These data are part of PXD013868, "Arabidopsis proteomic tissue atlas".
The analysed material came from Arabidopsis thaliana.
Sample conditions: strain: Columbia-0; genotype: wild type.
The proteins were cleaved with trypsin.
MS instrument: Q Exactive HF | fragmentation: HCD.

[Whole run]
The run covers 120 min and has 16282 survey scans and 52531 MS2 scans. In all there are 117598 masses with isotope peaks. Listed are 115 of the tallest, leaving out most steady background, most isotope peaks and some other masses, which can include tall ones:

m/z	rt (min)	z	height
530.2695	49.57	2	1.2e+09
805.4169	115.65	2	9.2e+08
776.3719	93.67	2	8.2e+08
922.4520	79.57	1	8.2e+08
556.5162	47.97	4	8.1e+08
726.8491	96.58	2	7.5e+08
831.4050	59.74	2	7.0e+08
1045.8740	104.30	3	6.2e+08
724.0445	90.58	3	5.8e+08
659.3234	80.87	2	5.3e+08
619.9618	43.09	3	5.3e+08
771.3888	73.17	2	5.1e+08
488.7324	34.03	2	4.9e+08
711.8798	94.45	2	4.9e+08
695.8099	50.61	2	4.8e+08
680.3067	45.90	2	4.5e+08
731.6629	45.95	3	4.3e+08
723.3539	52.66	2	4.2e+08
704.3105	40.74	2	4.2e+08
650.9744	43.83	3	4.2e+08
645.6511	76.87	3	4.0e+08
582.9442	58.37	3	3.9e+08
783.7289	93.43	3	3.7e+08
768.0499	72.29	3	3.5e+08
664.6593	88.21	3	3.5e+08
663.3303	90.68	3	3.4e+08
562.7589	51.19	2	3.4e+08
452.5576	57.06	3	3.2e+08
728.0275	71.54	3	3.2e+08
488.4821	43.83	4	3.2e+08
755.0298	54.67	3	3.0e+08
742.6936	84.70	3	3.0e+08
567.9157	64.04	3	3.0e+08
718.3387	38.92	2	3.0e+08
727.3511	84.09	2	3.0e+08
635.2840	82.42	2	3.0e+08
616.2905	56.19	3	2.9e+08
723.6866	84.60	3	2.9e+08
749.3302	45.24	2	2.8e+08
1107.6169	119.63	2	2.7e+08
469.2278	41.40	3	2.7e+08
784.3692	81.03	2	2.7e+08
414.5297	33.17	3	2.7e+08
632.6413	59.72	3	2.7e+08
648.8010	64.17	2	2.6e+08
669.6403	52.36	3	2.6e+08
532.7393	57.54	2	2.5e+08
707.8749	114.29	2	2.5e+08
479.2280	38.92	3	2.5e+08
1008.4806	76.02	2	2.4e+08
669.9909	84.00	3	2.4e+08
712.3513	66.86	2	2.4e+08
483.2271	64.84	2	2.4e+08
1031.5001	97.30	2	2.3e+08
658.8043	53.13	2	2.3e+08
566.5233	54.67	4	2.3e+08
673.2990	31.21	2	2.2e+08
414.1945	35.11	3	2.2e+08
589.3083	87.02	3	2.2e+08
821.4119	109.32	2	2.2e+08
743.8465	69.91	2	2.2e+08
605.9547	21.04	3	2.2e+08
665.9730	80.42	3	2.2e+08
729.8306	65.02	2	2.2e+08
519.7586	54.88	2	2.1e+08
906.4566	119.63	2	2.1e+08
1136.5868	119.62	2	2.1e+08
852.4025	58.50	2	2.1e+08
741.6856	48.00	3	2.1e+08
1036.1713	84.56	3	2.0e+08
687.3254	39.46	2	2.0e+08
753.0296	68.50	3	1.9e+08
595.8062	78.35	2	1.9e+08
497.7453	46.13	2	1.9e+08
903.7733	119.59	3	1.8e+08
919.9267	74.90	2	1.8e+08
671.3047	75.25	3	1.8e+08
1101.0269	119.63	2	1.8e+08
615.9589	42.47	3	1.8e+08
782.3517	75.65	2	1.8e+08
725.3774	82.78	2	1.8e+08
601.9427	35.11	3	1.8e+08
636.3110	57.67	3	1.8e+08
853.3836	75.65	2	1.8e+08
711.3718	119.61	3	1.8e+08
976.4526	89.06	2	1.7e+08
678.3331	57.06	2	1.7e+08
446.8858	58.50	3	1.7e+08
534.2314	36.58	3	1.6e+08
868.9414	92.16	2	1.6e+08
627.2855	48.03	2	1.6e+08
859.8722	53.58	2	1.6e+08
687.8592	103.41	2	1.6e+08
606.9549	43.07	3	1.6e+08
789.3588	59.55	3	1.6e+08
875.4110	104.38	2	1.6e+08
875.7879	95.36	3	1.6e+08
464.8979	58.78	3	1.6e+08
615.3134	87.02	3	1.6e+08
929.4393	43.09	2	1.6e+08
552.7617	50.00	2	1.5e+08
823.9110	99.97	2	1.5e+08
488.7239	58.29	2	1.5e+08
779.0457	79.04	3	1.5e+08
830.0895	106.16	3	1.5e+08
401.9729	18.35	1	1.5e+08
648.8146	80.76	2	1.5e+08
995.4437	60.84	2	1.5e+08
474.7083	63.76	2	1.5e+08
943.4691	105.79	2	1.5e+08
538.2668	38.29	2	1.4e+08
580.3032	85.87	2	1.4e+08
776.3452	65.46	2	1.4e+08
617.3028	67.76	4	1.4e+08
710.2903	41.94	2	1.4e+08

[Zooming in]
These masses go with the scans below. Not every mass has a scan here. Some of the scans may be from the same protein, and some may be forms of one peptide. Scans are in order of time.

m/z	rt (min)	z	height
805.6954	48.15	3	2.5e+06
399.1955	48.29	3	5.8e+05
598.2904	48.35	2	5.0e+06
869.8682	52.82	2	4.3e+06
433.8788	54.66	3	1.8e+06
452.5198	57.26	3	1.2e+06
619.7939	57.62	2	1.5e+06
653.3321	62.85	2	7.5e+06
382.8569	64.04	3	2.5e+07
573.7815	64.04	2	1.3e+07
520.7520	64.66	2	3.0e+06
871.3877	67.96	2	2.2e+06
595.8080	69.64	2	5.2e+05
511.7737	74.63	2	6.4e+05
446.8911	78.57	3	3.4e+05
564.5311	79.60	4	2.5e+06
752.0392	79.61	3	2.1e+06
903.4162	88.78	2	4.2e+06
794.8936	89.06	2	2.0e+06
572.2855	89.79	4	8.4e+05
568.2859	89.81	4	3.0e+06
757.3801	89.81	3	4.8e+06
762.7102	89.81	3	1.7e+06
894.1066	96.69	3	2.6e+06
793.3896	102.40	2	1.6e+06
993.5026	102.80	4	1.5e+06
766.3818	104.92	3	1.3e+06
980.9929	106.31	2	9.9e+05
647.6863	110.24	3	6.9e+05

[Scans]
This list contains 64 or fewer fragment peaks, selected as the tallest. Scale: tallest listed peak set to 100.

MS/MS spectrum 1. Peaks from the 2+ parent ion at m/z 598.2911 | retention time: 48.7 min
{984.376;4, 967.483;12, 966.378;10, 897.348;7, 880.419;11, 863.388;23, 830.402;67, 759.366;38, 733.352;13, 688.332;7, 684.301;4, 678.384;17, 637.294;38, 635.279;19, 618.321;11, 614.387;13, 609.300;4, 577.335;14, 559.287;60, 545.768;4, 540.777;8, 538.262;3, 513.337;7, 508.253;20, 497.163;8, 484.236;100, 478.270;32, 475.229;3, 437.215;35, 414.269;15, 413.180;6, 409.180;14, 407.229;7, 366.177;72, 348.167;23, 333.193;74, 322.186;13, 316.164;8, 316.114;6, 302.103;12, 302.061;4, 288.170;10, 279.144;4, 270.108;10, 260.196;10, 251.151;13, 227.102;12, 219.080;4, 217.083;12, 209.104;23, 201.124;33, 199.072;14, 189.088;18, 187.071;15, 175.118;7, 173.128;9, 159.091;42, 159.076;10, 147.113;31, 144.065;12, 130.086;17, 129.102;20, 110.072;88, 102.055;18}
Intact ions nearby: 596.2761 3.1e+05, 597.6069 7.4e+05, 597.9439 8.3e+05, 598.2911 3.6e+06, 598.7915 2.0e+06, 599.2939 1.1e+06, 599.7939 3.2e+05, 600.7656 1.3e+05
Ions assigned: y1 +K at 147.113 | y2 +W at 333.193 | y4 +PE at 559.287 | y5 +E at 688.332 | y6 +A at 759.366 | y7 +A at 830.402 | y8^2+ +H at 484.236 | y9^2+ +I at 540.777 | b3 +DIH at 366.177 | b4 +A at 437.215 | b5 +A at 508.253 | b6 +E at 637.294 | b8 +PE at 863.388 | y1-H2O at 129.102 | y1-NH3 at 130.086 | y2-NH3 at 316.164 | y8-H2O^2+ at 475.229 | b3-H2O at 348.167 | a2 at 201.124 | a6 at 609.300 | int(HA) at 209.104 | int(EP) at 227.102 | int(IH) at 251.151 | int(IHA) at 322.186 | int(HAAE) at 409.180 | int(PEW) at 413.180 | imm. E at 102.055 | imm. H at 110.072 | imm. W at 159.091
Rank 1: DIHAAEPEWK - confident, 99%
Looks chimeric with: DTAIHEDDSETVAM(ox)IK (3+, m/z 597.61): b2 at 217.083 | y2 at 260.196 | y3 at 407.229 | y4 at 478.270 | b5 at 538.262 | y5 at 577.335 | y6 at 678.384

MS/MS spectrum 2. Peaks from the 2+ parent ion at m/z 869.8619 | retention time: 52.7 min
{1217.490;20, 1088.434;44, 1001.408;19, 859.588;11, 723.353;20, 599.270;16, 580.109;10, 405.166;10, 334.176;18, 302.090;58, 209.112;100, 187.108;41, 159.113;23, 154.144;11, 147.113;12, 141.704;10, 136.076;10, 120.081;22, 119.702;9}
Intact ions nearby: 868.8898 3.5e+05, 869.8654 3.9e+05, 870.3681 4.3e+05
Ions assigned: y1 +K at 147.113 | y5 at 599.270 | y9 at 1001.408 | y10 +S at 1088.434 | y11 +E at 1217.490 | b2 +SV at 187.108 | b3 +F at 334.176 | a2 at 159.113 | int(STES) at 405.166 | imm. F at 120.081 | imm. Y at 136.076
Rank 1: SVFSTESSDAESSDYK - probable, 90%

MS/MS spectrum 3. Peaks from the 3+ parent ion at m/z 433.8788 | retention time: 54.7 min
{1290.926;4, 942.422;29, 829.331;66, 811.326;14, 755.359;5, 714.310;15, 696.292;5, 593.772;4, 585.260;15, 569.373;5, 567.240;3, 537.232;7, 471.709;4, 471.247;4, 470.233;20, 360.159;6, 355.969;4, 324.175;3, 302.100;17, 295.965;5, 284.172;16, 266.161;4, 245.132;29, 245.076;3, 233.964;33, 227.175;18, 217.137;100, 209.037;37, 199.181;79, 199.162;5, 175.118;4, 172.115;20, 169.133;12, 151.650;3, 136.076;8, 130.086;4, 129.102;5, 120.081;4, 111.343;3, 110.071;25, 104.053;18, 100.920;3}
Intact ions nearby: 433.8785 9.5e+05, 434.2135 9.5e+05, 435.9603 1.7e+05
Ions assigned: y2 +HK at 284.172 | y4 +GE at 470.233 | y5 +D at 585.260 | y6 +E at 714.310 | y7 +D at 829.331 | y8 +L at 942.422 | y8^2+ at 471.709 | y9^2+ +M at 537.232 | y10^2+ +I at 593.772 | b2 +LI at 227.175 | y1-H2O at 129.102 | y1-NH3 at 130.086 | y2-H2O at 266.161 | y6-H2O at 696.292 | y7-H2O at 811.326 | a2 at 199.181 | int(IM-CO) at 217.137 | int(DE) at 245.076 | int(IM) at 245.132 | int(EDG) at 302.100 | int(MLD) at 360.159 | imm. M at 104.053 | imm. H at 110.071
Rank 1: LIMLDEDGEHK - confident, 99%

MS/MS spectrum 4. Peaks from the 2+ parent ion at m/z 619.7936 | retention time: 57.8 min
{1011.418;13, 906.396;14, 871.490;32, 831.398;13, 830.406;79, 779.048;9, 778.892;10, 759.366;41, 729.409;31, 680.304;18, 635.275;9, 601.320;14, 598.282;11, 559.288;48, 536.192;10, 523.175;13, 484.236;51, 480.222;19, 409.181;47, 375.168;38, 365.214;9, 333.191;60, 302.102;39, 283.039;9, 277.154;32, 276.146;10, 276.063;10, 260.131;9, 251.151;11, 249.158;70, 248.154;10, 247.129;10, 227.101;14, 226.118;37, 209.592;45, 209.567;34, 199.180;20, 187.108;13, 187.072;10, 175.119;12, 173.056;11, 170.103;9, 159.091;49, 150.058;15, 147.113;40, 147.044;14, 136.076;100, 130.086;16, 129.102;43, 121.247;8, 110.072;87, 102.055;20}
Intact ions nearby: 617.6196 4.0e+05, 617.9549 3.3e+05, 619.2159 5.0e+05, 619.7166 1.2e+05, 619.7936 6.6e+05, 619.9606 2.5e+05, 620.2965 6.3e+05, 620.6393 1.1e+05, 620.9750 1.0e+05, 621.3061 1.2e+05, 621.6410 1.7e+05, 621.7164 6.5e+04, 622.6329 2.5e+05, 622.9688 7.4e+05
Compared with scan 1, the neutral mass is about 43.00 Da heavier. Shared peaks include scan 1's y1, y2, y4, y6, y7 and y8^2+. Moved by the same mass: scan 1's b3 to 409.181, b4 to 480.222, b6 to 680.304, b8 to 906.396.
Ions assigned: y1 +K at 147.113 | y2 +W at 333.191 | y4 +PE at 559.288 | y6 +AE at 759.366 | y7 +A at 830.406 | y8^2+ +H at 484.236 | b3 +(carb)-DIH at 409.181 | b4 +A at 480.222 | b6 +AE at 680.304 | b8 +PE at 906.396 | y1-H2O at 129.102 | y1-NH3 at 130.086 | int(EP) at 227.101 | int(IH) at 251.151 | imm. E at 102.055 | imm. H at 110.072 | imm. W at 159.091
Rank 1: (carb)-DIHAAEPEWK - likely, 70%

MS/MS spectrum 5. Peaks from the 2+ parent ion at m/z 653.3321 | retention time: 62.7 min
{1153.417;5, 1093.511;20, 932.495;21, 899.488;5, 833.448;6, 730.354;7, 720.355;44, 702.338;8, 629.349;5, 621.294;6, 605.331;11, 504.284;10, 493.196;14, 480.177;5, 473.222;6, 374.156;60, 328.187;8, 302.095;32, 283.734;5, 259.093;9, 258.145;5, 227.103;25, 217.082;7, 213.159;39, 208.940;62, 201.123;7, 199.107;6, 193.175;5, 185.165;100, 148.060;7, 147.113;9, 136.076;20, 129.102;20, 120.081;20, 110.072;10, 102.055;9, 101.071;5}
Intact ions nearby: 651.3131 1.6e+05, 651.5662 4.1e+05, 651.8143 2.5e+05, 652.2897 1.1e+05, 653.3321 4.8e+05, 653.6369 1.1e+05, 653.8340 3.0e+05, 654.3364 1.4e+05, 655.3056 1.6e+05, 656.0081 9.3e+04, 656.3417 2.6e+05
Ions assigned: y1 +E at 148.060 | y3 +PE at 374.156 | y4 +V at 473.222 | y6 +EK at 730.354 | y9 +DTF at 1093.511 | b2 +VI at 213.159 | b3 +D at 328.187 | b7 at 833.448 | b8 +V at 932.495 | y2-H2O at 259.093 | a2 at 185.165 | int(PE-CO) at 199.107 | int(DT) at 217.082 | int(PE) at 227.103 | int(EK) at 258.145 | int(DTFE) at 493.196 | int(FEKV) at 504.284 | imm. E at 102.055 | imm. F at 120.081
Rank 1: VIDTFEKVPEE - confident, 99%

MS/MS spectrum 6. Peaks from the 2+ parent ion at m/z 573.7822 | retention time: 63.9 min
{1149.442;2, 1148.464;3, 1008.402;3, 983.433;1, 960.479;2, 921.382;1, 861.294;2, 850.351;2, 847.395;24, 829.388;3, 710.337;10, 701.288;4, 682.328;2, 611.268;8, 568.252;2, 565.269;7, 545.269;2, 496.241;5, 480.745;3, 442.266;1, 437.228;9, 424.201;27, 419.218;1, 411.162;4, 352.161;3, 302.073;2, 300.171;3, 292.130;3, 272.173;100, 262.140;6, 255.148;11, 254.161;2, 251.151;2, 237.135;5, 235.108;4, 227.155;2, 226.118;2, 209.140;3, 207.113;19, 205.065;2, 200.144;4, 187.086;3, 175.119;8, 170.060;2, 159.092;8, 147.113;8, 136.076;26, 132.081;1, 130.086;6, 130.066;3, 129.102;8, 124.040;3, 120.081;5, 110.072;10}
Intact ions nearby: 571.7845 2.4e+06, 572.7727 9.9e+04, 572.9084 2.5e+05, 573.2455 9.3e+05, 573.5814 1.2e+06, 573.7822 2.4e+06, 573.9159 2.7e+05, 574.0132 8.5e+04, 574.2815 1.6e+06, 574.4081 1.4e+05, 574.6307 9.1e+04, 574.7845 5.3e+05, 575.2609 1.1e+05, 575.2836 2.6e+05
Ions assigned: y1 +K at 147.113 | y2 +D at 262.140 | y4 +SF at 496.241 | y5 +D at 611.268 | y6 +V at 710.337 | y7 +H at 847.395 | y7^2+ at 424.201 | y8 +I at 960.479 | y8^2+ at 480.745 | b2 +WI at 300.171 | b3 +H at 437.228 | y1-H2O at 129.102 | y1-NH3 at 130.086 | y7-H2O at 829.388 | b3-H2O at 419.218 | a2 at 272.173 | prec-NH3^2+ at 565.269 | int(SF-CO) at 207.113 | int(HV-CO) at 209.140 | int(SF) at 235.108 | int(HV) at 237.135 | int(IH) at 251.151 | int(HVD) at 352.161 | imm. H at 110.072 | imm. F at 120.081 | imm. W at 159.092
Rank 1: WIHVDSFDK - confident, 99%

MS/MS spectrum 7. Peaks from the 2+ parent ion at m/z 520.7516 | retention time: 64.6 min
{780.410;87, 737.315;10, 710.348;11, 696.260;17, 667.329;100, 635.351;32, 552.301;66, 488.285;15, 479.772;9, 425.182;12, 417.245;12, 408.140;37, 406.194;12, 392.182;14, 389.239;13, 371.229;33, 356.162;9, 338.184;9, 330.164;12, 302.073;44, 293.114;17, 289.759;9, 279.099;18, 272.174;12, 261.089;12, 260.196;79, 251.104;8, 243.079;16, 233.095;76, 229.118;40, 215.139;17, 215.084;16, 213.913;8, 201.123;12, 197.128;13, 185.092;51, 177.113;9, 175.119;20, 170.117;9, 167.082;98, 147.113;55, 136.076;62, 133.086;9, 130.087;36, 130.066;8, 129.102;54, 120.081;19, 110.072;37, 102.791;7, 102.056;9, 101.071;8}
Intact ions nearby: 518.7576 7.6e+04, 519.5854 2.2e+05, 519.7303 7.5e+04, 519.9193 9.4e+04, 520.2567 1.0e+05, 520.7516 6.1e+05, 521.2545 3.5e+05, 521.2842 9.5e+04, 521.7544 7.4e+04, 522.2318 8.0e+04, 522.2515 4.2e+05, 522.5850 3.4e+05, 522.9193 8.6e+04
Ions assigned: y1 +K at 147.113 | y2 +I at 260.196 | y3 +E at 389.239 | y4 +Y at 552.301 | y5 +D at 667.329 | y6 +L at 780.410 | b2 +EM at 261.089 | y1-H2O at 129.102 | y1-NH3 at 130.087 | y3-H2O at 371.229 | b2-H2O at 243.079 | b3-H2O at 356.162 | a1 at 102.056 | a2 at 233.095 | int(LD-CO) at 201.123 | int(LD) at 229.118 | int(DY-CO) at 251.104 | int(DY) at 279.099 | int(YE) at 293.114 | int(LDY) at 392.182 | int(YEI) at 406.194 | int(DYE) at 408.140 | imm. Y at 136.076
Rank 1: EMLDYEIK - confident, 99%

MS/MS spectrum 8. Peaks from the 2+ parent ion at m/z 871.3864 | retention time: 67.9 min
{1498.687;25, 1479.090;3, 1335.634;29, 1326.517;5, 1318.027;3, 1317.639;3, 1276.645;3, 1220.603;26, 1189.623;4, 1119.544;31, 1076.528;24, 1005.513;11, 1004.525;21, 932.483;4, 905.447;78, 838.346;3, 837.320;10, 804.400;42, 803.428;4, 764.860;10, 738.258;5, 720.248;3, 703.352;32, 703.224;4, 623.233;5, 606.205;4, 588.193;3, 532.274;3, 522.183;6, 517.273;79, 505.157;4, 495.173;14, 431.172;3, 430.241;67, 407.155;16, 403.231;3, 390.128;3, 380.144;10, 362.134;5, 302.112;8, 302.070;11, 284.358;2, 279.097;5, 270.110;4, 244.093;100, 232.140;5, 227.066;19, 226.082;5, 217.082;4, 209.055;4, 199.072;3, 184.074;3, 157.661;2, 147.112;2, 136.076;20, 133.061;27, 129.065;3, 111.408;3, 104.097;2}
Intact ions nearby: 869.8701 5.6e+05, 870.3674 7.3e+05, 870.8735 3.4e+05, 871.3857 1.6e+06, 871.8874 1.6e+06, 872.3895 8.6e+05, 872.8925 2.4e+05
Ions assigned: y2 +GR at 232.140 | y4 +PT at 430.241 | y5 +S at 517.273 | y6 +W at 703.352 | y7 +T at 804.400 | y8 +T at 905.447 | y9 +V at 1004.525 | y10 +D at 1119.544 | y13 +YDT at 1498.687 | b2 +N(deam)Q at 244.093 | b3 +Y at 407.155 | b4 +D at 522.183 | b5 +T at 623.233 | b6 +D at 738.258 | b7 +V at 837.320 | b2-H2O at 226.082 | b2-NH3 at 227.066 | b3-NH3 at 390.128 | b4-NH3 at 505.157 | b5-NH3 at 606.205 | b6-H2O at 720.248 | int(DT-H2O) at 199.072 | int(DT) at 217.082 | int(YD) at 279.097 | int(YDT-H2O) at 362.134 | int(YDT) at 380.144 | int(YDTD) at 495.173 | imm. Y at 136.076
Rank 1: N(deam)QYDTDVTTWSPTGR - likely, 70%; or NQ(deam)YDTDVTTWSPTGR - unlikely, 25%
The doubt is over which residue is modified.

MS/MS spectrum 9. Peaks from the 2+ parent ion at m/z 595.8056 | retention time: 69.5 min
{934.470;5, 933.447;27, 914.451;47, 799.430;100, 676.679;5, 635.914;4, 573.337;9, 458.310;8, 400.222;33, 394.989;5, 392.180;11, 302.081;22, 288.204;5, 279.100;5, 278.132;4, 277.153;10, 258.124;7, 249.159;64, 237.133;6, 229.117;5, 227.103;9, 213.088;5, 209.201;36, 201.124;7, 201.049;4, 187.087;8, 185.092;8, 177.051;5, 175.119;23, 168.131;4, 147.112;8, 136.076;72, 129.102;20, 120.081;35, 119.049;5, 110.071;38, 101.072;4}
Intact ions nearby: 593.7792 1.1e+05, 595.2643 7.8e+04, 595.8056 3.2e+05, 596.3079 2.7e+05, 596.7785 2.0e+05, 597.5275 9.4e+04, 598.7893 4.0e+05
Ions assigned: -
Rank 1: no peptide assigned

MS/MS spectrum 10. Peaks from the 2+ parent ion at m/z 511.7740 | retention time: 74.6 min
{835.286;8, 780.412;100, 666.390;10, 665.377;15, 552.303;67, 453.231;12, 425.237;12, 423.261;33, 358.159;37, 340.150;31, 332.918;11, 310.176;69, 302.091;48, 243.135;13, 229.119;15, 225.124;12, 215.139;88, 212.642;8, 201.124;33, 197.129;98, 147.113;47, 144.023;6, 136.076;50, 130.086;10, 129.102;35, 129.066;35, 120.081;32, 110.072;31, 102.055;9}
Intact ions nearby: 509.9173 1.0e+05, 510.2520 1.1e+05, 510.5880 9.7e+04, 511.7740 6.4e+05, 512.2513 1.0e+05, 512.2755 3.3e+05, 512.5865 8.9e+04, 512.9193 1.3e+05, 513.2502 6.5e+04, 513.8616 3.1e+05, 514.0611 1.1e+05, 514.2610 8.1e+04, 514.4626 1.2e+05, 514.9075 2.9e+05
Ions assigned: y1 +K at 147.113 | y2 +Y at 310.176 | y3 +I at 423.261 | y4 +E at 552.303 | y6 +DL at 780.412 | b2 +EI at 243.135 | b3 +D at 358.159 | y1-H2O at 129.102 | y1-NH3 at 130.086 | b2-H2O at 225.124 | b3-H2O at 340.150 | b4-H2O at 453.231 | a1 at 102.055 | a2 at 215.139 | int(ID-CO) at 201.124 | int(ID) at 229.119 | imm. Y at 136.076
Rank 1: EIDLEIYK - confident, 99%

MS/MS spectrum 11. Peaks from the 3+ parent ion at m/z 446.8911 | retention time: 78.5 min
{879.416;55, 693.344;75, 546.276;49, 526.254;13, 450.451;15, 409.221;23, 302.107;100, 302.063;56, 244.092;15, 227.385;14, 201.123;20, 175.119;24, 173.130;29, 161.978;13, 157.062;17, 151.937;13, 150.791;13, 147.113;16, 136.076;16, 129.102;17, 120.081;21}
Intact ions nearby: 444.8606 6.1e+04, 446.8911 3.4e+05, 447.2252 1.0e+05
Ions assigned: y1 +R at 175.119 | y4 +SHF at 546.276 | y5 +F at 693.344 | y6 +W at 879.416 | y8^2+ +AT at 526.254 | b2 +LS at 201.123 | a2 at 173.130 | imm. F at 120.081
Rank 1: LSSATWFSHFR - confident, 99%

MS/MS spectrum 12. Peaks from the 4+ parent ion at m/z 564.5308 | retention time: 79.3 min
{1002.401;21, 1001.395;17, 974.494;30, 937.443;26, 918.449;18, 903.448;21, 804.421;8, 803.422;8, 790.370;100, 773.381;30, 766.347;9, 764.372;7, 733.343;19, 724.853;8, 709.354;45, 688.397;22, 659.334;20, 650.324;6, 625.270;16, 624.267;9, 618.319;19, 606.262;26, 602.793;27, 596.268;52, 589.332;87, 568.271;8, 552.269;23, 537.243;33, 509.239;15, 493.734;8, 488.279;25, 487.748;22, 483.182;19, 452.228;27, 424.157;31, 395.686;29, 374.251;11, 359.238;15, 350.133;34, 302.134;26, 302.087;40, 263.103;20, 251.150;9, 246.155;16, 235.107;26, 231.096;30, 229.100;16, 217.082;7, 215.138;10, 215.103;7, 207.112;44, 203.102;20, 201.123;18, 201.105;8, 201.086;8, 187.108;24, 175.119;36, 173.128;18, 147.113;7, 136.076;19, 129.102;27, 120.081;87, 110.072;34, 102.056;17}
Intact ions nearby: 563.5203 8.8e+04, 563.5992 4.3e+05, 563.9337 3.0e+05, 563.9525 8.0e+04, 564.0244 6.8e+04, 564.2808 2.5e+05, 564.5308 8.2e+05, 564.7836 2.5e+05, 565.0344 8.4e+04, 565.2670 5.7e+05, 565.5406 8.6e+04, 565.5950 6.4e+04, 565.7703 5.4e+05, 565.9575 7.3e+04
Ions assigned: y1 +R at 175.119 | y2 +A at 246.155 | y3 +K at 374.251 | y5 +ED at 618.319 | y6 +D at 733.343 | y7 +G at 790.370 | y7^2+ at 395.686 | y8 +L at 903.448 | y8^2+ at 452.228 | y9 +A at 974.494 | y9^2+ at 487.748 | y10^2+ +E at 552.269 | y11^2+ +T at 602.793 | y12^2+ +L at 659.334 | y13^2+ +M at 724.853 | y14^2+ +P at 773.381 | b2 +LS at 201.123 | b5 +EEH at 596.268 | b6 +I at 709.354 | b8 +PM at 937.443 | y12-H2O^2+ at 650.324 | y14-H2O^2+ at 764.372 | a2 at 173.128 | a5 at 568.271 | int(EA) at 201.086 | int(PM-CO) at 201.105 | int(TE-CO) at 203.102 | int(LT) at 215.138 | int(SE) at 217.082 | int(PM) at 229.100 | int(TE) at 231.096 | int(HI) at 251.150 | int(TEA) at 302.134 | int(SEEH) at 483.182 | imm. E at 102.056 | imm. H at 110.072
Rank 1: LSEEHIPMLTEALGDEDKAR with an M+1 precursor - confident, 99%

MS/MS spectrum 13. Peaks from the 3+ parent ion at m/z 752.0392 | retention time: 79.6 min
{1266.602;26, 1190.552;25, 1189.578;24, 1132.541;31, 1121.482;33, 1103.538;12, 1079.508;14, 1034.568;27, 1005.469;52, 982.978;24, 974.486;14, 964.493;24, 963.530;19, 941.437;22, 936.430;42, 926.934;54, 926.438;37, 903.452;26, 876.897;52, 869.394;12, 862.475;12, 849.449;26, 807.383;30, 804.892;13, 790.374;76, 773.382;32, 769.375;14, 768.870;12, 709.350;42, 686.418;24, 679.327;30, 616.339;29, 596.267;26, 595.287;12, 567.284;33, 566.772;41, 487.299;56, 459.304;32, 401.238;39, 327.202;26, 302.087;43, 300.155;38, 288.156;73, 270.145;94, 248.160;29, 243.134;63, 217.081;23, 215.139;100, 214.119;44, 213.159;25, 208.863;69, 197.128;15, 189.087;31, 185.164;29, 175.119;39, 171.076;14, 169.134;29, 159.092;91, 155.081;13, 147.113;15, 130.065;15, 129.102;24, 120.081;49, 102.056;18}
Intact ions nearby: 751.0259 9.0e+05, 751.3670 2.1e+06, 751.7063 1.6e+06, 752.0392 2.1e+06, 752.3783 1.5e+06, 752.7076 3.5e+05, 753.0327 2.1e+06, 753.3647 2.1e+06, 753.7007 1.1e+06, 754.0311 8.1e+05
Ions assigned: y1 +R at 175.119 | y7 at 790.374 | y8 +L at 903.452 | y9 +A at 974.486 | y10 +E at 1103.538 | y14^2+ at 773.382 | b5 at 596.267 | b6 +I at 709.350 | b10-H2O^2+ at 567.284 | imm. E at 102.056
Rank 1: LSEEHIPMLTEALGDEDKAR - probable, 90%
Looks chimeric with: SKGDDDLFWGPVEQSTQDTK (3+, m/z 751.68): y1 at 147.113 | y2 at 248.160 | y6 at 679.327 | y7 at 807.383 | y8 at 936.430 | b10 at 1121.482 | y10 at 1132.541

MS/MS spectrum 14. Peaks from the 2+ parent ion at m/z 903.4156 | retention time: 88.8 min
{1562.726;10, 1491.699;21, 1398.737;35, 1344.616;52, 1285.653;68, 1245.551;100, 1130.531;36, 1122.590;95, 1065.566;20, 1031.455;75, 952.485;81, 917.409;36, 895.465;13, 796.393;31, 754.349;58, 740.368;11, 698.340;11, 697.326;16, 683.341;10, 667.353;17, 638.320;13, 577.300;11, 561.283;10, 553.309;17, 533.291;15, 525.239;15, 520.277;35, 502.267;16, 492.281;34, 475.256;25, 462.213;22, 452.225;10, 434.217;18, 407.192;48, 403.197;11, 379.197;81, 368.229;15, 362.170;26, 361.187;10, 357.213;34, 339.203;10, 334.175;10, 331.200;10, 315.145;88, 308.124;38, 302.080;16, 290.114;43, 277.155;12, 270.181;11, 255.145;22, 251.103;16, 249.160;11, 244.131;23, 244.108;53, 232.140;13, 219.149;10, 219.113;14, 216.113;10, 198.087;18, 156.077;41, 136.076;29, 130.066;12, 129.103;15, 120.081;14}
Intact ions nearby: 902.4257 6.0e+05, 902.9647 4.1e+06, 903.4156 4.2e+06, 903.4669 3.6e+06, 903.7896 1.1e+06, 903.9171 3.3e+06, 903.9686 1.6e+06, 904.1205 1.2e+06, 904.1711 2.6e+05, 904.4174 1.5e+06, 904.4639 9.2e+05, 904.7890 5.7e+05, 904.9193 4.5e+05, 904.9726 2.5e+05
Ions assigned: y2 +GR at 232.140 | y4 +GY at 452.225 | y7 +GST at 697.326 | y8 +G at 754.349 | y9 +Y at 917.409 | y10 +N at 1031.455 | y11 +V at 1130.531 | y12 +D at 1245.551 | y13 +V at 1344.616 | y14 +F at 1491.699 | y15 +A at 1562.726 | b2 +GW at 244.108 | b3 +A at 315.145 | b4 +F at 462.213 | b5 +V at 561.283 | y4-H2O at 434.217 | a2 at 216.113 | a5 at 533.291 | int(FVD) at 362.170 | imm. F at 120.081 | imm. Y at 136.076
Rank 1: GWAFVDVNYGGSTGYGR - confident, 99%
Looks chimeric with: YSGVLYGLGVENGQIVH (2+, m/z 902.96): y1 at 156.077 | b2 at 251.103 | y2 at 255.145 | b3 at 308.124 | y3 at 368.229 | b4 at 407.192 | b5 at 520.277 | y5 at 553.309 | y6 at 667.353 | b6 at 683.341 | y7 at 796.393 | y8 at 895.465 | y9 at 952.485 | y10 at 1065.566 | y11 at 1122.590 | y12 at 1285.653 | y13 at 1398.737

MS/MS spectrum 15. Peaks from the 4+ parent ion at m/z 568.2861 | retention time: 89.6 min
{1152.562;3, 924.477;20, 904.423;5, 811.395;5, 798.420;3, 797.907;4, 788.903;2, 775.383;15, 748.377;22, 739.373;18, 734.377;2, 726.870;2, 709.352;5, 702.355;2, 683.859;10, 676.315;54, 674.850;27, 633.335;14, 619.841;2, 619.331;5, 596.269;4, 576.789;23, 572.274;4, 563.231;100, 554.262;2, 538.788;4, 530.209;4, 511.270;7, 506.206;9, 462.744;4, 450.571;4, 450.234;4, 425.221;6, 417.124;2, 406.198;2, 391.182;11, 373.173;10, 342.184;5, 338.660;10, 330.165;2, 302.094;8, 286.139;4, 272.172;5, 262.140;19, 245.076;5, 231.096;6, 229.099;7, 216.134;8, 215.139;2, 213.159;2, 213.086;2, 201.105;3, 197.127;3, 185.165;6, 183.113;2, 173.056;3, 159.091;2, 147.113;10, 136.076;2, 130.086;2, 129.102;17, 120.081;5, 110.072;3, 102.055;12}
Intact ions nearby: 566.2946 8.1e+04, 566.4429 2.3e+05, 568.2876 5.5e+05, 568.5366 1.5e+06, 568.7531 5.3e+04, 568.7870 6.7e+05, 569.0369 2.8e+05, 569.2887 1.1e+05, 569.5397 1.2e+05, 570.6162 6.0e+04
Ions assigned: y1 +K at 147.113 | y2 +D at 262.140 | y3 +E at 391.182 | y4 +D at 506.206 | y5 +G at 563.231 | y6 +L at 676.315 | y6^2+ at 338.660 | y7 +V at 775.383 | y8 +E at 904.423 | b2 +SK at 216.134 | b7 at 811.395 | b7^2+ at 406.198 | b8 +I at 924.477 | b8^2+ at 462.744 | b9^2+ +P at 511.270 | b10 +M at 1152.562 | b10^2+ at 576.789 | b11^2+ +L at 633.335 | b12^2+ +T at 683.859 | b13^2+ +E at 748.377 | b14^2+ +V at 797.907 | y1-H2O at 129.102 | y1-NH3 at 130.086 | y3-H2O at 373.173 | b12-H2O^2+ at 674.850 | b13-H2O^2+ at 739.373 | b14-H2O^2+ at 788.903 | int(GD) at 173.056 | int(VL-CO) at 185.165 | int(LT-H2O) at 197.127 | int(PM-CO) at 201.105 | int(TE-H2O) at 213.086 | int(VL) at 213.159 | int(LT) at 215.139 | int(PM) at 229.099 | int(TE) at 231.096 | int(ED) at 245.076 | int(LGD) at 286.139 | int(TEV) at 330.165 | int(IPM) at 342.184 | int(GDED) at 417.124 | int(PMLTE) at 572.274 | imm. E at 102.055 | imm. H at 110.072
Rank 1: SKLTEDHIPMLTEVLGDEDK - confident, 99%

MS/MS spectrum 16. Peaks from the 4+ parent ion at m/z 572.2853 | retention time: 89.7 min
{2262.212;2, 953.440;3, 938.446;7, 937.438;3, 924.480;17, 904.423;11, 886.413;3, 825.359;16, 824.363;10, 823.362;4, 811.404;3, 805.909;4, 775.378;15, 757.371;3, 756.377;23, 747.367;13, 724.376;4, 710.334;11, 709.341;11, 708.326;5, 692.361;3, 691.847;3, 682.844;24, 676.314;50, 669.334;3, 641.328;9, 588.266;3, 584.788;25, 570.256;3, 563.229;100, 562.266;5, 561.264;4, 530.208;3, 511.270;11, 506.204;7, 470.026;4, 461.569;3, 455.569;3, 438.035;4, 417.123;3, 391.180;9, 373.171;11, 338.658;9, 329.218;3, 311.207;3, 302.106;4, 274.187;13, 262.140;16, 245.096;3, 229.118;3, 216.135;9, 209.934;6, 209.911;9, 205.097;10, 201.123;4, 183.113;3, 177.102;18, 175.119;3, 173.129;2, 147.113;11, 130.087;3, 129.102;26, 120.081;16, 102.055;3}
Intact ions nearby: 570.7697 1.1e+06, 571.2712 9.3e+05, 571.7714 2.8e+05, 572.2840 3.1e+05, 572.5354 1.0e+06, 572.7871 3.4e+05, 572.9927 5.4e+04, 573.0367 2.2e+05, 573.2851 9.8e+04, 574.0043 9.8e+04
Relative to scan 15, this peptide measures about 16.00 Da heavier. The peaks in common include that scan's y2, y3, y4, y5, y6, y6^2+, y7 and y8. Moved by the same mass, divided by the ion's charge: scan 15's b10^2+ to 584.788, b11^2+ to 641.328, b12^2+ to 691.847, b13^2+ to 756.377, b14^2+ to 805.909.
Ions assigned: y1 +K at 147.113 | y2 +D at 262.140 | y3 +E at 391.180 | y4 +D at 506.204 | y5 +G at 563.229 | y6 +L at 676.314 | y6^2+ at 338.658 | y7 +V at 775.378 | y8 +E at 904.423 | b2 +SK at 216.135 | b3 +L at 329.218 | b7 at 811.404 | b8 +I at 924.480 | b9^2+ +P at 511.270 | b10^2+ +M(ox) at 584.788 | b11^2+ +L at 641.328 | b12^2+ +T at 691.847 | b12^3+ at 461.569 | b13^2+ +E at 756.377 | b14^2+ +V at 805.909 | y1-H2O at 129.102 | y1-NH3 at 130.087 | y3-H2O at 373.171 | y4-NH3^2+ at 245.096 | y7-H2O at 757.371 | y8-H2O at 886.413 | b3-H2O at 311.207 | b12-H2O^2+ at 682.844 | b13-H2O^2+ at 747.367 | int(EV-CO) at 201.123 | int(EV) at 229.118 | int(GDED) at 417.123 | int(PM(ox)LTE) at 588.266 | imm. E at 102.055
Rank 1: SKLTEDHIPM(ox)LTEVLGDEDK - confident, 99%

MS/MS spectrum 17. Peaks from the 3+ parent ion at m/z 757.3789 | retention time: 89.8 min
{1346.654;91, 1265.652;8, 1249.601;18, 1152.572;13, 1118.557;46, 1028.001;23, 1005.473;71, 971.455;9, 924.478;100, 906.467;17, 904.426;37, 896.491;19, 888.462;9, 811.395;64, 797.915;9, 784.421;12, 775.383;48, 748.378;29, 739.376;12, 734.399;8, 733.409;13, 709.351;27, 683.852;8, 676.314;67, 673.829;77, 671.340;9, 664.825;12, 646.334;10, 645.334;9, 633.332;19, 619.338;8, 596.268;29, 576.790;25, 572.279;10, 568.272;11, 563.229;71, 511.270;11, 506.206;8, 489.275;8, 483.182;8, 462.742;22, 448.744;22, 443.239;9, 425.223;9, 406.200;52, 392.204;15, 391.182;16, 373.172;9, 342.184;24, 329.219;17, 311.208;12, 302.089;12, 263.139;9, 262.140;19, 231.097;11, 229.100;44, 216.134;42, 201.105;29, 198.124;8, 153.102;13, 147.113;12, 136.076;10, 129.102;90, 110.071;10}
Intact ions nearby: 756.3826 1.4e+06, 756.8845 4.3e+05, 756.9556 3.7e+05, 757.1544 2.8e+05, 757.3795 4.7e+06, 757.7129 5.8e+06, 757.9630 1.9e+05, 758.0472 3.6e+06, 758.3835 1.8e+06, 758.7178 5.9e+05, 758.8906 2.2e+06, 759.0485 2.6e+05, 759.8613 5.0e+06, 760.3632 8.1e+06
The same neutral mass as scan 15, in a different charge state and at about the same time. Recurring here: that scan's y1, y2, y3, y4, y5, y6, y7 and y8.
Ions assigned: y1 +K at 147.113 | y2 +D at 262.140 | y3 +E at 391.182 | y4 +D at 506.206 | y5 +G at 563.229 | y6 +L at 676.314 | y7 +V at 775.383 | y8 +E at 904.426 | y9 +T at 1005.473 | y10 +L at 1118.557 | y11 +M at 1249.601 | y12 +P at 1346.654 | y12^2+ at 673.829 | y17^2+ at 971.455 | y18^2+ +L at 1028.001 | b2 +SK at 216.134 | b3 +L at 329.219 | b7 at 811.395 | b7^2+ at 406.200 | b8 +I at 924.478 | b8^2+ at 462.742 | b9^2+ +P at 511.270 | b10 +M at 1152.572 | b10^2+ at 576.790 | b11 +L at 1265.652 | b11^2+ at 633.332 | b12^2+ +T at 683.852 | b13^2+ +E at 748.378 | b14^2+ +V at 797.915 | y1-H2O at 129.102 | y3-H2O at 373.172 | y12-H2O^2+ at 664.825 | b2-H2O at 198.124 | b3-H2O at 311.208 | b8-H2O at 906.467 | b10-NH3^2+ at 568.272 | b13-H2O^2+ at 739.376 | int(PM-CO) at 201.105 | int(PM) at 229.100 | int(TE) at 231.097 | int(IPM) at 342.184 | int(TEDH) at 483.182 | int(PMLTE) at 572.279 | int(PMLTEV) at 671.340 | imm. H at 110.071
Rank 1: SKLTEDHIPMLTEVLGDEDK - confident, 99%

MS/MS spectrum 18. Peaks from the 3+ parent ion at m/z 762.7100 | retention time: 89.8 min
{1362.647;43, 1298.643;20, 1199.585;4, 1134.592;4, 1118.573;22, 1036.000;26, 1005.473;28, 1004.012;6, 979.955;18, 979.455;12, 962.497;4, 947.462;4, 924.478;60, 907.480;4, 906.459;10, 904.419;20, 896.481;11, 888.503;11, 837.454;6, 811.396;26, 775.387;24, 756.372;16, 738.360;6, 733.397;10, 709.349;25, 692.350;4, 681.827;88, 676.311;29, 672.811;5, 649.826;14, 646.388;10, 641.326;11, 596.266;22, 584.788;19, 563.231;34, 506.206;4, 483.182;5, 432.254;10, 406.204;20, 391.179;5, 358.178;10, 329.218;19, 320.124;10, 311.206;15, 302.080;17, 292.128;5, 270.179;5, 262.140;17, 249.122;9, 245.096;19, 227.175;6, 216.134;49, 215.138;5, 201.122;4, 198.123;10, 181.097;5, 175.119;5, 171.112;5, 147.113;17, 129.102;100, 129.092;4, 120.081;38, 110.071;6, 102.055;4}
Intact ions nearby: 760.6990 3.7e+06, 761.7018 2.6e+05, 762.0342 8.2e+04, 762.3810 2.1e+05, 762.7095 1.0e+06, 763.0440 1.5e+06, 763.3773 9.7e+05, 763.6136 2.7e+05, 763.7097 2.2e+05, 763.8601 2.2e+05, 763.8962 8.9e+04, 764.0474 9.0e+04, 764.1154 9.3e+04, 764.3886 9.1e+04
Same neutral mass as scan 16, at another charge and at about the same time. Recurring here: that scan's y1, y2, y3, y4, y5, y6, y7 and y8.
Ions assigned: y1 +K at 147.113 | y2 +D at 262.140 | y3 +E at 391.179 | y4 +D at 506.206 | y5 +G at 563.231 | y6 +L at 676.311 | y7 +V at 775.387 | y8 +E at 904.419 | y9 +T at 1005.473 | y10 +L at 1118.573 | y12 +PM(ox) at 1362.647 | y12^2+ at 681.827 | y13^2+ +I at 738.360 | y17^2+ at 979.455 | y18^2+ +L at 1036.000 | b2 +SK at 216.134 | b3 +L at 329.218 | b7 at 811.396 | b7^2+ at 406.204 | b8 +I at 924.478 | b10^2+ +PM(ox) at 584.788 | b11^2+ +L at 641.326 | b13^2+ +TE at 756.372 | y1-H2O at 129.102 | y4-NH3^2+ at 245.096 | y12-CH4SO at 1298.643 | y12-CH4SO^2+ at 649.826 | y12-H2O^2+ at 672.811 | y17-CH4SO^2+ at 947.462 | b2-H2O at 198.123 | b3-H2O at 311.206 | b8-H2O at 906.459 | a8 at 896.481 | int(LG) at 171.112 | int(LT) at 215.138 | int(VLG) at 270.179 | int(IPM(ox)) at 358.178 | int(TEDH) at 483.182 | imm. E at 102.055 | imm. H at 110.071 | y17^2+ isotope at 979.955
Rank 1: SKLTEDHIPM(ox)LTEVLGDEDK - confident, 99%

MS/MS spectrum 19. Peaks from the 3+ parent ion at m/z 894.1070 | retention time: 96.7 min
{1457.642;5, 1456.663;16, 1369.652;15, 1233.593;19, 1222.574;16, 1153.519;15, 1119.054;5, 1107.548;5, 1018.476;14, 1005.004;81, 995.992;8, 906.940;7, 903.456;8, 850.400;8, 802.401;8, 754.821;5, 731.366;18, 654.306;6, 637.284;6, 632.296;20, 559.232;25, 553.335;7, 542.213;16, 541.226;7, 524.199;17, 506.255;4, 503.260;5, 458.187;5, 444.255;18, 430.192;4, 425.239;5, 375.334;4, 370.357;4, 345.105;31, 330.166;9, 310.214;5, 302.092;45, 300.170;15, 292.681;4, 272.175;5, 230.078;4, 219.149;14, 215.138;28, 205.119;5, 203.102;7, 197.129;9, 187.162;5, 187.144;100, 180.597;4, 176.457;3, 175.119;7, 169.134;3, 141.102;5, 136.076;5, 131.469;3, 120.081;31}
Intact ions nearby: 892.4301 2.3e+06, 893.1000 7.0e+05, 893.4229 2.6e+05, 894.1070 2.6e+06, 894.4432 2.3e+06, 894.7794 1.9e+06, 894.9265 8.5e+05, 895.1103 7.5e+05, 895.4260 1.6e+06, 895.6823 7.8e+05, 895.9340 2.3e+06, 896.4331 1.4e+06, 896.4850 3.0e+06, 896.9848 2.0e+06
Ions assigned: y1 +R at 175.119 | y4 +EAQ at 503.260 | y5 +E at 632.296 | y6 +V at 731.366 | y7 +A at 802.401 | y8 +T at 903.456 | y9 +D at 1018.476 | y11 +GF at 1222.574 | y12 +F at 1369.652 | y13 +S at 1456.663 | y15^2+ +DK at 850.400 | y16^2+ +I at 906.940 | y18^2+ +PV at 1005.004 | y20^2+ +DI at 1119.054 | y22^2+ +DN at 1233.593 | b2 +TI at 215.138 | b3 +D at 330.166 | b5 +ND at 559.232 | y18-H2O^2+ at 995.992 | b2-H2O at 197.129 | b5-H2O at 541.226 | b5-NH3 at 542.213 | b6-H2O at 654.306 | a2 at 187.144 | int(DN) at 230.078 | int(IPV) at 310.214 | int(DND) at 345.105 | int(DIPV) at 425.239 | int(IDND) at 458.187 | int(PVIDK) at 553.335 | imm. F at 120.081
Rank 1: TIDNDIPVIDKSFGFDTAVEEAQR - confident, 99%

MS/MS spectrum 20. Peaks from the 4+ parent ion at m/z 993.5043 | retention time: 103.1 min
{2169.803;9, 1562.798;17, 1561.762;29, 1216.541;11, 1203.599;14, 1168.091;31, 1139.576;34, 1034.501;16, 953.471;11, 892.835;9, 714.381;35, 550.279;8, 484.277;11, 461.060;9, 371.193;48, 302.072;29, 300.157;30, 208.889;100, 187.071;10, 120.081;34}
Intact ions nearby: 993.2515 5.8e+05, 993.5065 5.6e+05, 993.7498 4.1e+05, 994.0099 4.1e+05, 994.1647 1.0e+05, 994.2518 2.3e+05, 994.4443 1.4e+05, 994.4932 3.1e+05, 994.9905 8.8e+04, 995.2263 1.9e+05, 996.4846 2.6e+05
Ions assigned: y6 at 714.381 | y18^2+ at 1034.501 | y20^2+ +PL at 1139.576 | y21^2+ +G at 1168.091 | y22^2+ +A at 1203.599 | b2 +GE at 187.071 | b3 +I at 300.157 | b4 +A at 371.193 | b5 +I at 484.277 | imm. F at 120.081
Rank 1: GEIAIETSTLSAGSFVAGPLYDDIPYATEASKPGYHIK with an M+2 precursor - possible, 60%

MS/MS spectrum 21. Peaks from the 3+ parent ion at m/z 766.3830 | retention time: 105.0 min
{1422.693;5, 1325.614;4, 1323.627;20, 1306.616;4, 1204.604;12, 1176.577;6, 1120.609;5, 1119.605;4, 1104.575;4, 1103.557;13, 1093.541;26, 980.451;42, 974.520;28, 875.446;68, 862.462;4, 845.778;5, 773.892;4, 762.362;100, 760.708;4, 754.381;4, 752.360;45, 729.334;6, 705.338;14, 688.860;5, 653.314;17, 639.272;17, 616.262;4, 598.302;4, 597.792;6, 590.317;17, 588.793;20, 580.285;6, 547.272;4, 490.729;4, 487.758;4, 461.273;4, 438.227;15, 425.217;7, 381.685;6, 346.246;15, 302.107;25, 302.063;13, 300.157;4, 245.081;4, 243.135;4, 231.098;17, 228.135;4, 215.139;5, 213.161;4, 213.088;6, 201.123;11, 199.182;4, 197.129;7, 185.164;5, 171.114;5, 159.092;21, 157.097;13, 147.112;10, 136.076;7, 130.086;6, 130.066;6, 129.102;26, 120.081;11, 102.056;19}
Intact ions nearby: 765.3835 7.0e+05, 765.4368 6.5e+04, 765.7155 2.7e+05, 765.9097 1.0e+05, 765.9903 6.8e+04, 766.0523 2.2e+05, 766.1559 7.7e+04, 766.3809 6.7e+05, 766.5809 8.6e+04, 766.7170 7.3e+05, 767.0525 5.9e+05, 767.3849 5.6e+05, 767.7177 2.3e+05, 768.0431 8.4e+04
Ions assigned: y1 +K at 147.112 | y3 +KA at 346.246 | y4 +D at 461.273 | y5 +E at 590.317 | y6 +D at 705.338 | y7 +G at 762.362 | y7^2+ at 381.685 | y8 +L at 875.446 | y8^2+ at 438.227 | y9 +V at 974.520 | y9^2+ at 487.758 | y10 +E at 1103.557 | y11 +T at 1204.604 | b1 +(carb)-L at 157.097 | b5 at 639.272 | b6 +I at 752.360 | b8 +PM at 980.451 | b8^2+ at 490.729 | b9 +L at 1093.541 | b9^2+ at 547.272 | b10^2+ +T at 597.792 | b11 +E at 1323.627 | b12 +V at 1422.693 | y1-NH3 at 130.086 | y2-NH3 at 201.123 | b10-H2O at 1176.577 | b10-H2O^2+ at 588.793 | b11-H2O^2+ at 653.314 | a1 at 129.102 | prec-NH3^3+ at 760.708 | int(LG) at 171.114 | int(VL-CO) at 185.164 | int(LT-H2O) at 197.129 | int(TE-H2O) at 213.088 | int(VL) at 213.161 | int(LT) at 215.139 | int(TE) at 231.098 | imm. E at 102.056
Rank 1: (carb)-LTEDHIPMLTEVLGDEDKAK - unlikely, 30%

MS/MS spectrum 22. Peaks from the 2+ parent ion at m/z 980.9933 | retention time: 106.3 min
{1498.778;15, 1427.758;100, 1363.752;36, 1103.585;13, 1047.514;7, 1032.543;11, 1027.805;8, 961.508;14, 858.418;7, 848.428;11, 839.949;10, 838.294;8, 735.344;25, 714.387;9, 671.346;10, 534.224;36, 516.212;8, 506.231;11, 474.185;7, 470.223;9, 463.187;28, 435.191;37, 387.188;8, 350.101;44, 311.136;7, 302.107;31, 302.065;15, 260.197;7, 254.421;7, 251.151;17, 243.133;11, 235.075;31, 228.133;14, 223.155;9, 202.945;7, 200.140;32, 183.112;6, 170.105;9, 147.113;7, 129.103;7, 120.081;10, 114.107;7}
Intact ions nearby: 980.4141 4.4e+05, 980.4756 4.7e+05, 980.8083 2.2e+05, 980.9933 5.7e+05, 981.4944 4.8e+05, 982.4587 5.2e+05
Ions assigned: y7 at 735.344 | y8 +I at 848.428 | y9 +L at 961.508 | y10 +A at 1032.543 | y11 +A at 1103.585 | y14 +PNL at 1427.758 | y14^2+ at 714.387 | y15 +A at 1498.778 | b2 +M(ox)S at 235.075 | b3 +D at 350.101 | b4 +I at 463.187 | b5 +A at 534.224 | b8 +PNL at 858.418 | y7-CH4SO at 671.346 | b5-CH4SO at 470.223 | b5-H2O at 516.212 | a4 at 435.191 | a5 at 506.231 | int(NL-CO) at 200.140 | int(NL) at 228.133 | int(SDIA) at 387.188
Rank 1: M(ox)SDIAPNLAALIGEM(ox)VGAR - confident, 99%

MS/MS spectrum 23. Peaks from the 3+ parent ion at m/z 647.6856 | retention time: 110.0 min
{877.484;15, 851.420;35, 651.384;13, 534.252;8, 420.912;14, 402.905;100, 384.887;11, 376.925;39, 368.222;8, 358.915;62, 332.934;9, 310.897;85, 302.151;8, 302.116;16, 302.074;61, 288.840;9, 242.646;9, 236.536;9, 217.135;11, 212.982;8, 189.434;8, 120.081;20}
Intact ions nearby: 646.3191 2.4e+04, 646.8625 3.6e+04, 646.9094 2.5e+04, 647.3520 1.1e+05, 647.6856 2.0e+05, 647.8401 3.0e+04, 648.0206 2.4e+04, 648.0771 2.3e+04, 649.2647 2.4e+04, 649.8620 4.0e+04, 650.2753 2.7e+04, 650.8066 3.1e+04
Ions assigned: y7 at 851.420 | b5 at 651.384 | b7 +PE at 877.484 | imm. F at 120.081
Rank 1: KLVFYPEIVGFIEEEK with an M+1 precursor - possible, 60%

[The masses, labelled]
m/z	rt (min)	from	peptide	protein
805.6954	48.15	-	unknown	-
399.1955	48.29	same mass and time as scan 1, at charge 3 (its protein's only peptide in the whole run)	DIHAAEPEWK	UGE3 (rests on one peptide)
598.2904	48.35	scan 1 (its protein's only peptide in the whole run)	DIHAAEPEWK	UGE3 (rests on one peptide)
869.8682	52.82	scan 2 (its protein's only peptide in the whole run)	SVFSTESSDAESSDYK	Uncharacterized protein (A0A654FYT1) (rests on one peptide)
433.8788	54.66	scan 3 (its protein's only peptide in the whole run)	LIMLDEDGEHK	Selenoprotein F (A0A178W3Q1) (rests on one peptide)
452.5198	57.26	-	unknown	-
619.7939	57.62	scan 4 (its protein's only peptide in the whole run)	(carb)-DIHAAEPEWK (uncertain)	UGE3, if the peptide is right (rests on one peptide)
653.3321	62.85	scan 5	VIDTFEKVPEE	PAF1 (or a close relative)
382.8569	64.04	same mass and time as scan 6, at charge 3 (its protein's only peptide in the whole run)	WIHVDSFDK	P4H2 (rests on one peptide)
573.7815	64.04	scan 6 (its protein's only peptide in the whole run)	WIHVDSFDK	P4H2 (rests on one peptide)
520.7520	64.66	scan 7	EMLDYEIK	Ribosome 60S biogenesis amino-terminal protein (F4JVU5)
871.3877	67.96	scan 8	N(deam)QYDTDVTTWSPTGR (site uncertain)	PAF1 (or a close relative)
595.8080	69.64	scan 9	unknown	-
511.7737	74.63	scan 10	EIDLEIYK	Ribosome 60S biogenesis amino-terminal protein (F4JVU5)
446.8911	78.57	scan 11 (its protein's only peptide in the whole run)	LSSATWFSHFR	CAT9 (rests on one peptide)
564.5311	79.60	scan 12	LSEEHIPMLTEALGDEDKAR with an M+1 precursor	a variant or close relative of Nucleolar protein 56 (A0A178WNA8)
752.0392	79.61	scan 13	LSEEHIPMLTEALGDEDKAR	a variant or close relative of Nucleolar protein 56 (A0A178WNA8)
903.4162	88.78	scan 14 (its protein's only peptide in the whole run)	GWAFVDVNYGGSTGYGR	MAB16.20 (rests on one peptide)
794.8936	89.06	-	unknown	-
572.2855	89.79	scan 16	SKLTEDHIPM(ox)LTEVLGDEDK	Nucleolar protein 56 (A0A178WNA8)
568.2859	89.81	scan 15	SKLTEDHIPMLTEVLGDEDK	Nucleolar protein 56 (A0A178WNA8)
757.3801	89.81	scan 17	SKLTEDHIPMLTEVLGDEDK	Nucleolar protein 56 (A0A178WNA8)
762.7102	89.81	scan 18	SKLTEDHIPM(ox)LTEVLGDEDK	Nucleolar protein 56 (A0A178WNA8)
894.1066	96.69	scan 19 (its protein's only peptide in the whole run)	TIDNDIPVIDKSFGFDTAVEEAQR	PFK6 (or a close relative) (rests on one peptide)
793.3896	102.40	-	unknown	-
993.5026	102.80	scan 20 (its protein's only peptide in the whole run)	GEIAIETSTLSAGSFVAGPLYDDIPYATEASKPGYHIK with an M+2 precursor (uncertain)	hypothetical protein (A0A7G2EWY5), if the peptide is right (rests on one peptide)
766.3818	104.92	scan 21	(carb)-LTEDHIPMLTEVLGDEDKAK (only a guess)	Nucleolar protein 56 (A0A178WNA8), if the peptide is right
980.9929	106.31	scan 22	M(ox)SDIAPNLAALIGEM(ox)VGAR	Nucleolar protein 56 (A0A178WNA8)
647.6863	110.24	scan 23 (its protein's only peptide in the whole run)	KLVFYPEIVGFIEEEK with an M+1 precursor (uncertain)	Selenoprotein F (A0A178W3Q1), if the peptide is right (rests on one peptide)

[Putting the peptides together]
- Scans 5 and 8: 2 peptides of Proteasome subunit alpha type-1-A (PAF1, P34066). These scans cover residues 4-18 and 231-241 of its 278 residues. Each could also come from a close relative.
- Scans 7 and 10: 2 peptides of Ribosome 60S biogenesis amino-terminal protein (EMB2788, F4JVU5). These scans cover residues 1570-1577 and 1846-1853 of its 2574 residues.
- Scans 12, 13, 15, 16, 17, 18 and 22: 3 peptides of Nucleolar protein 56 (At1g56110, A0A178WNA8) or of its close relatives. Scan 21 may belong here too.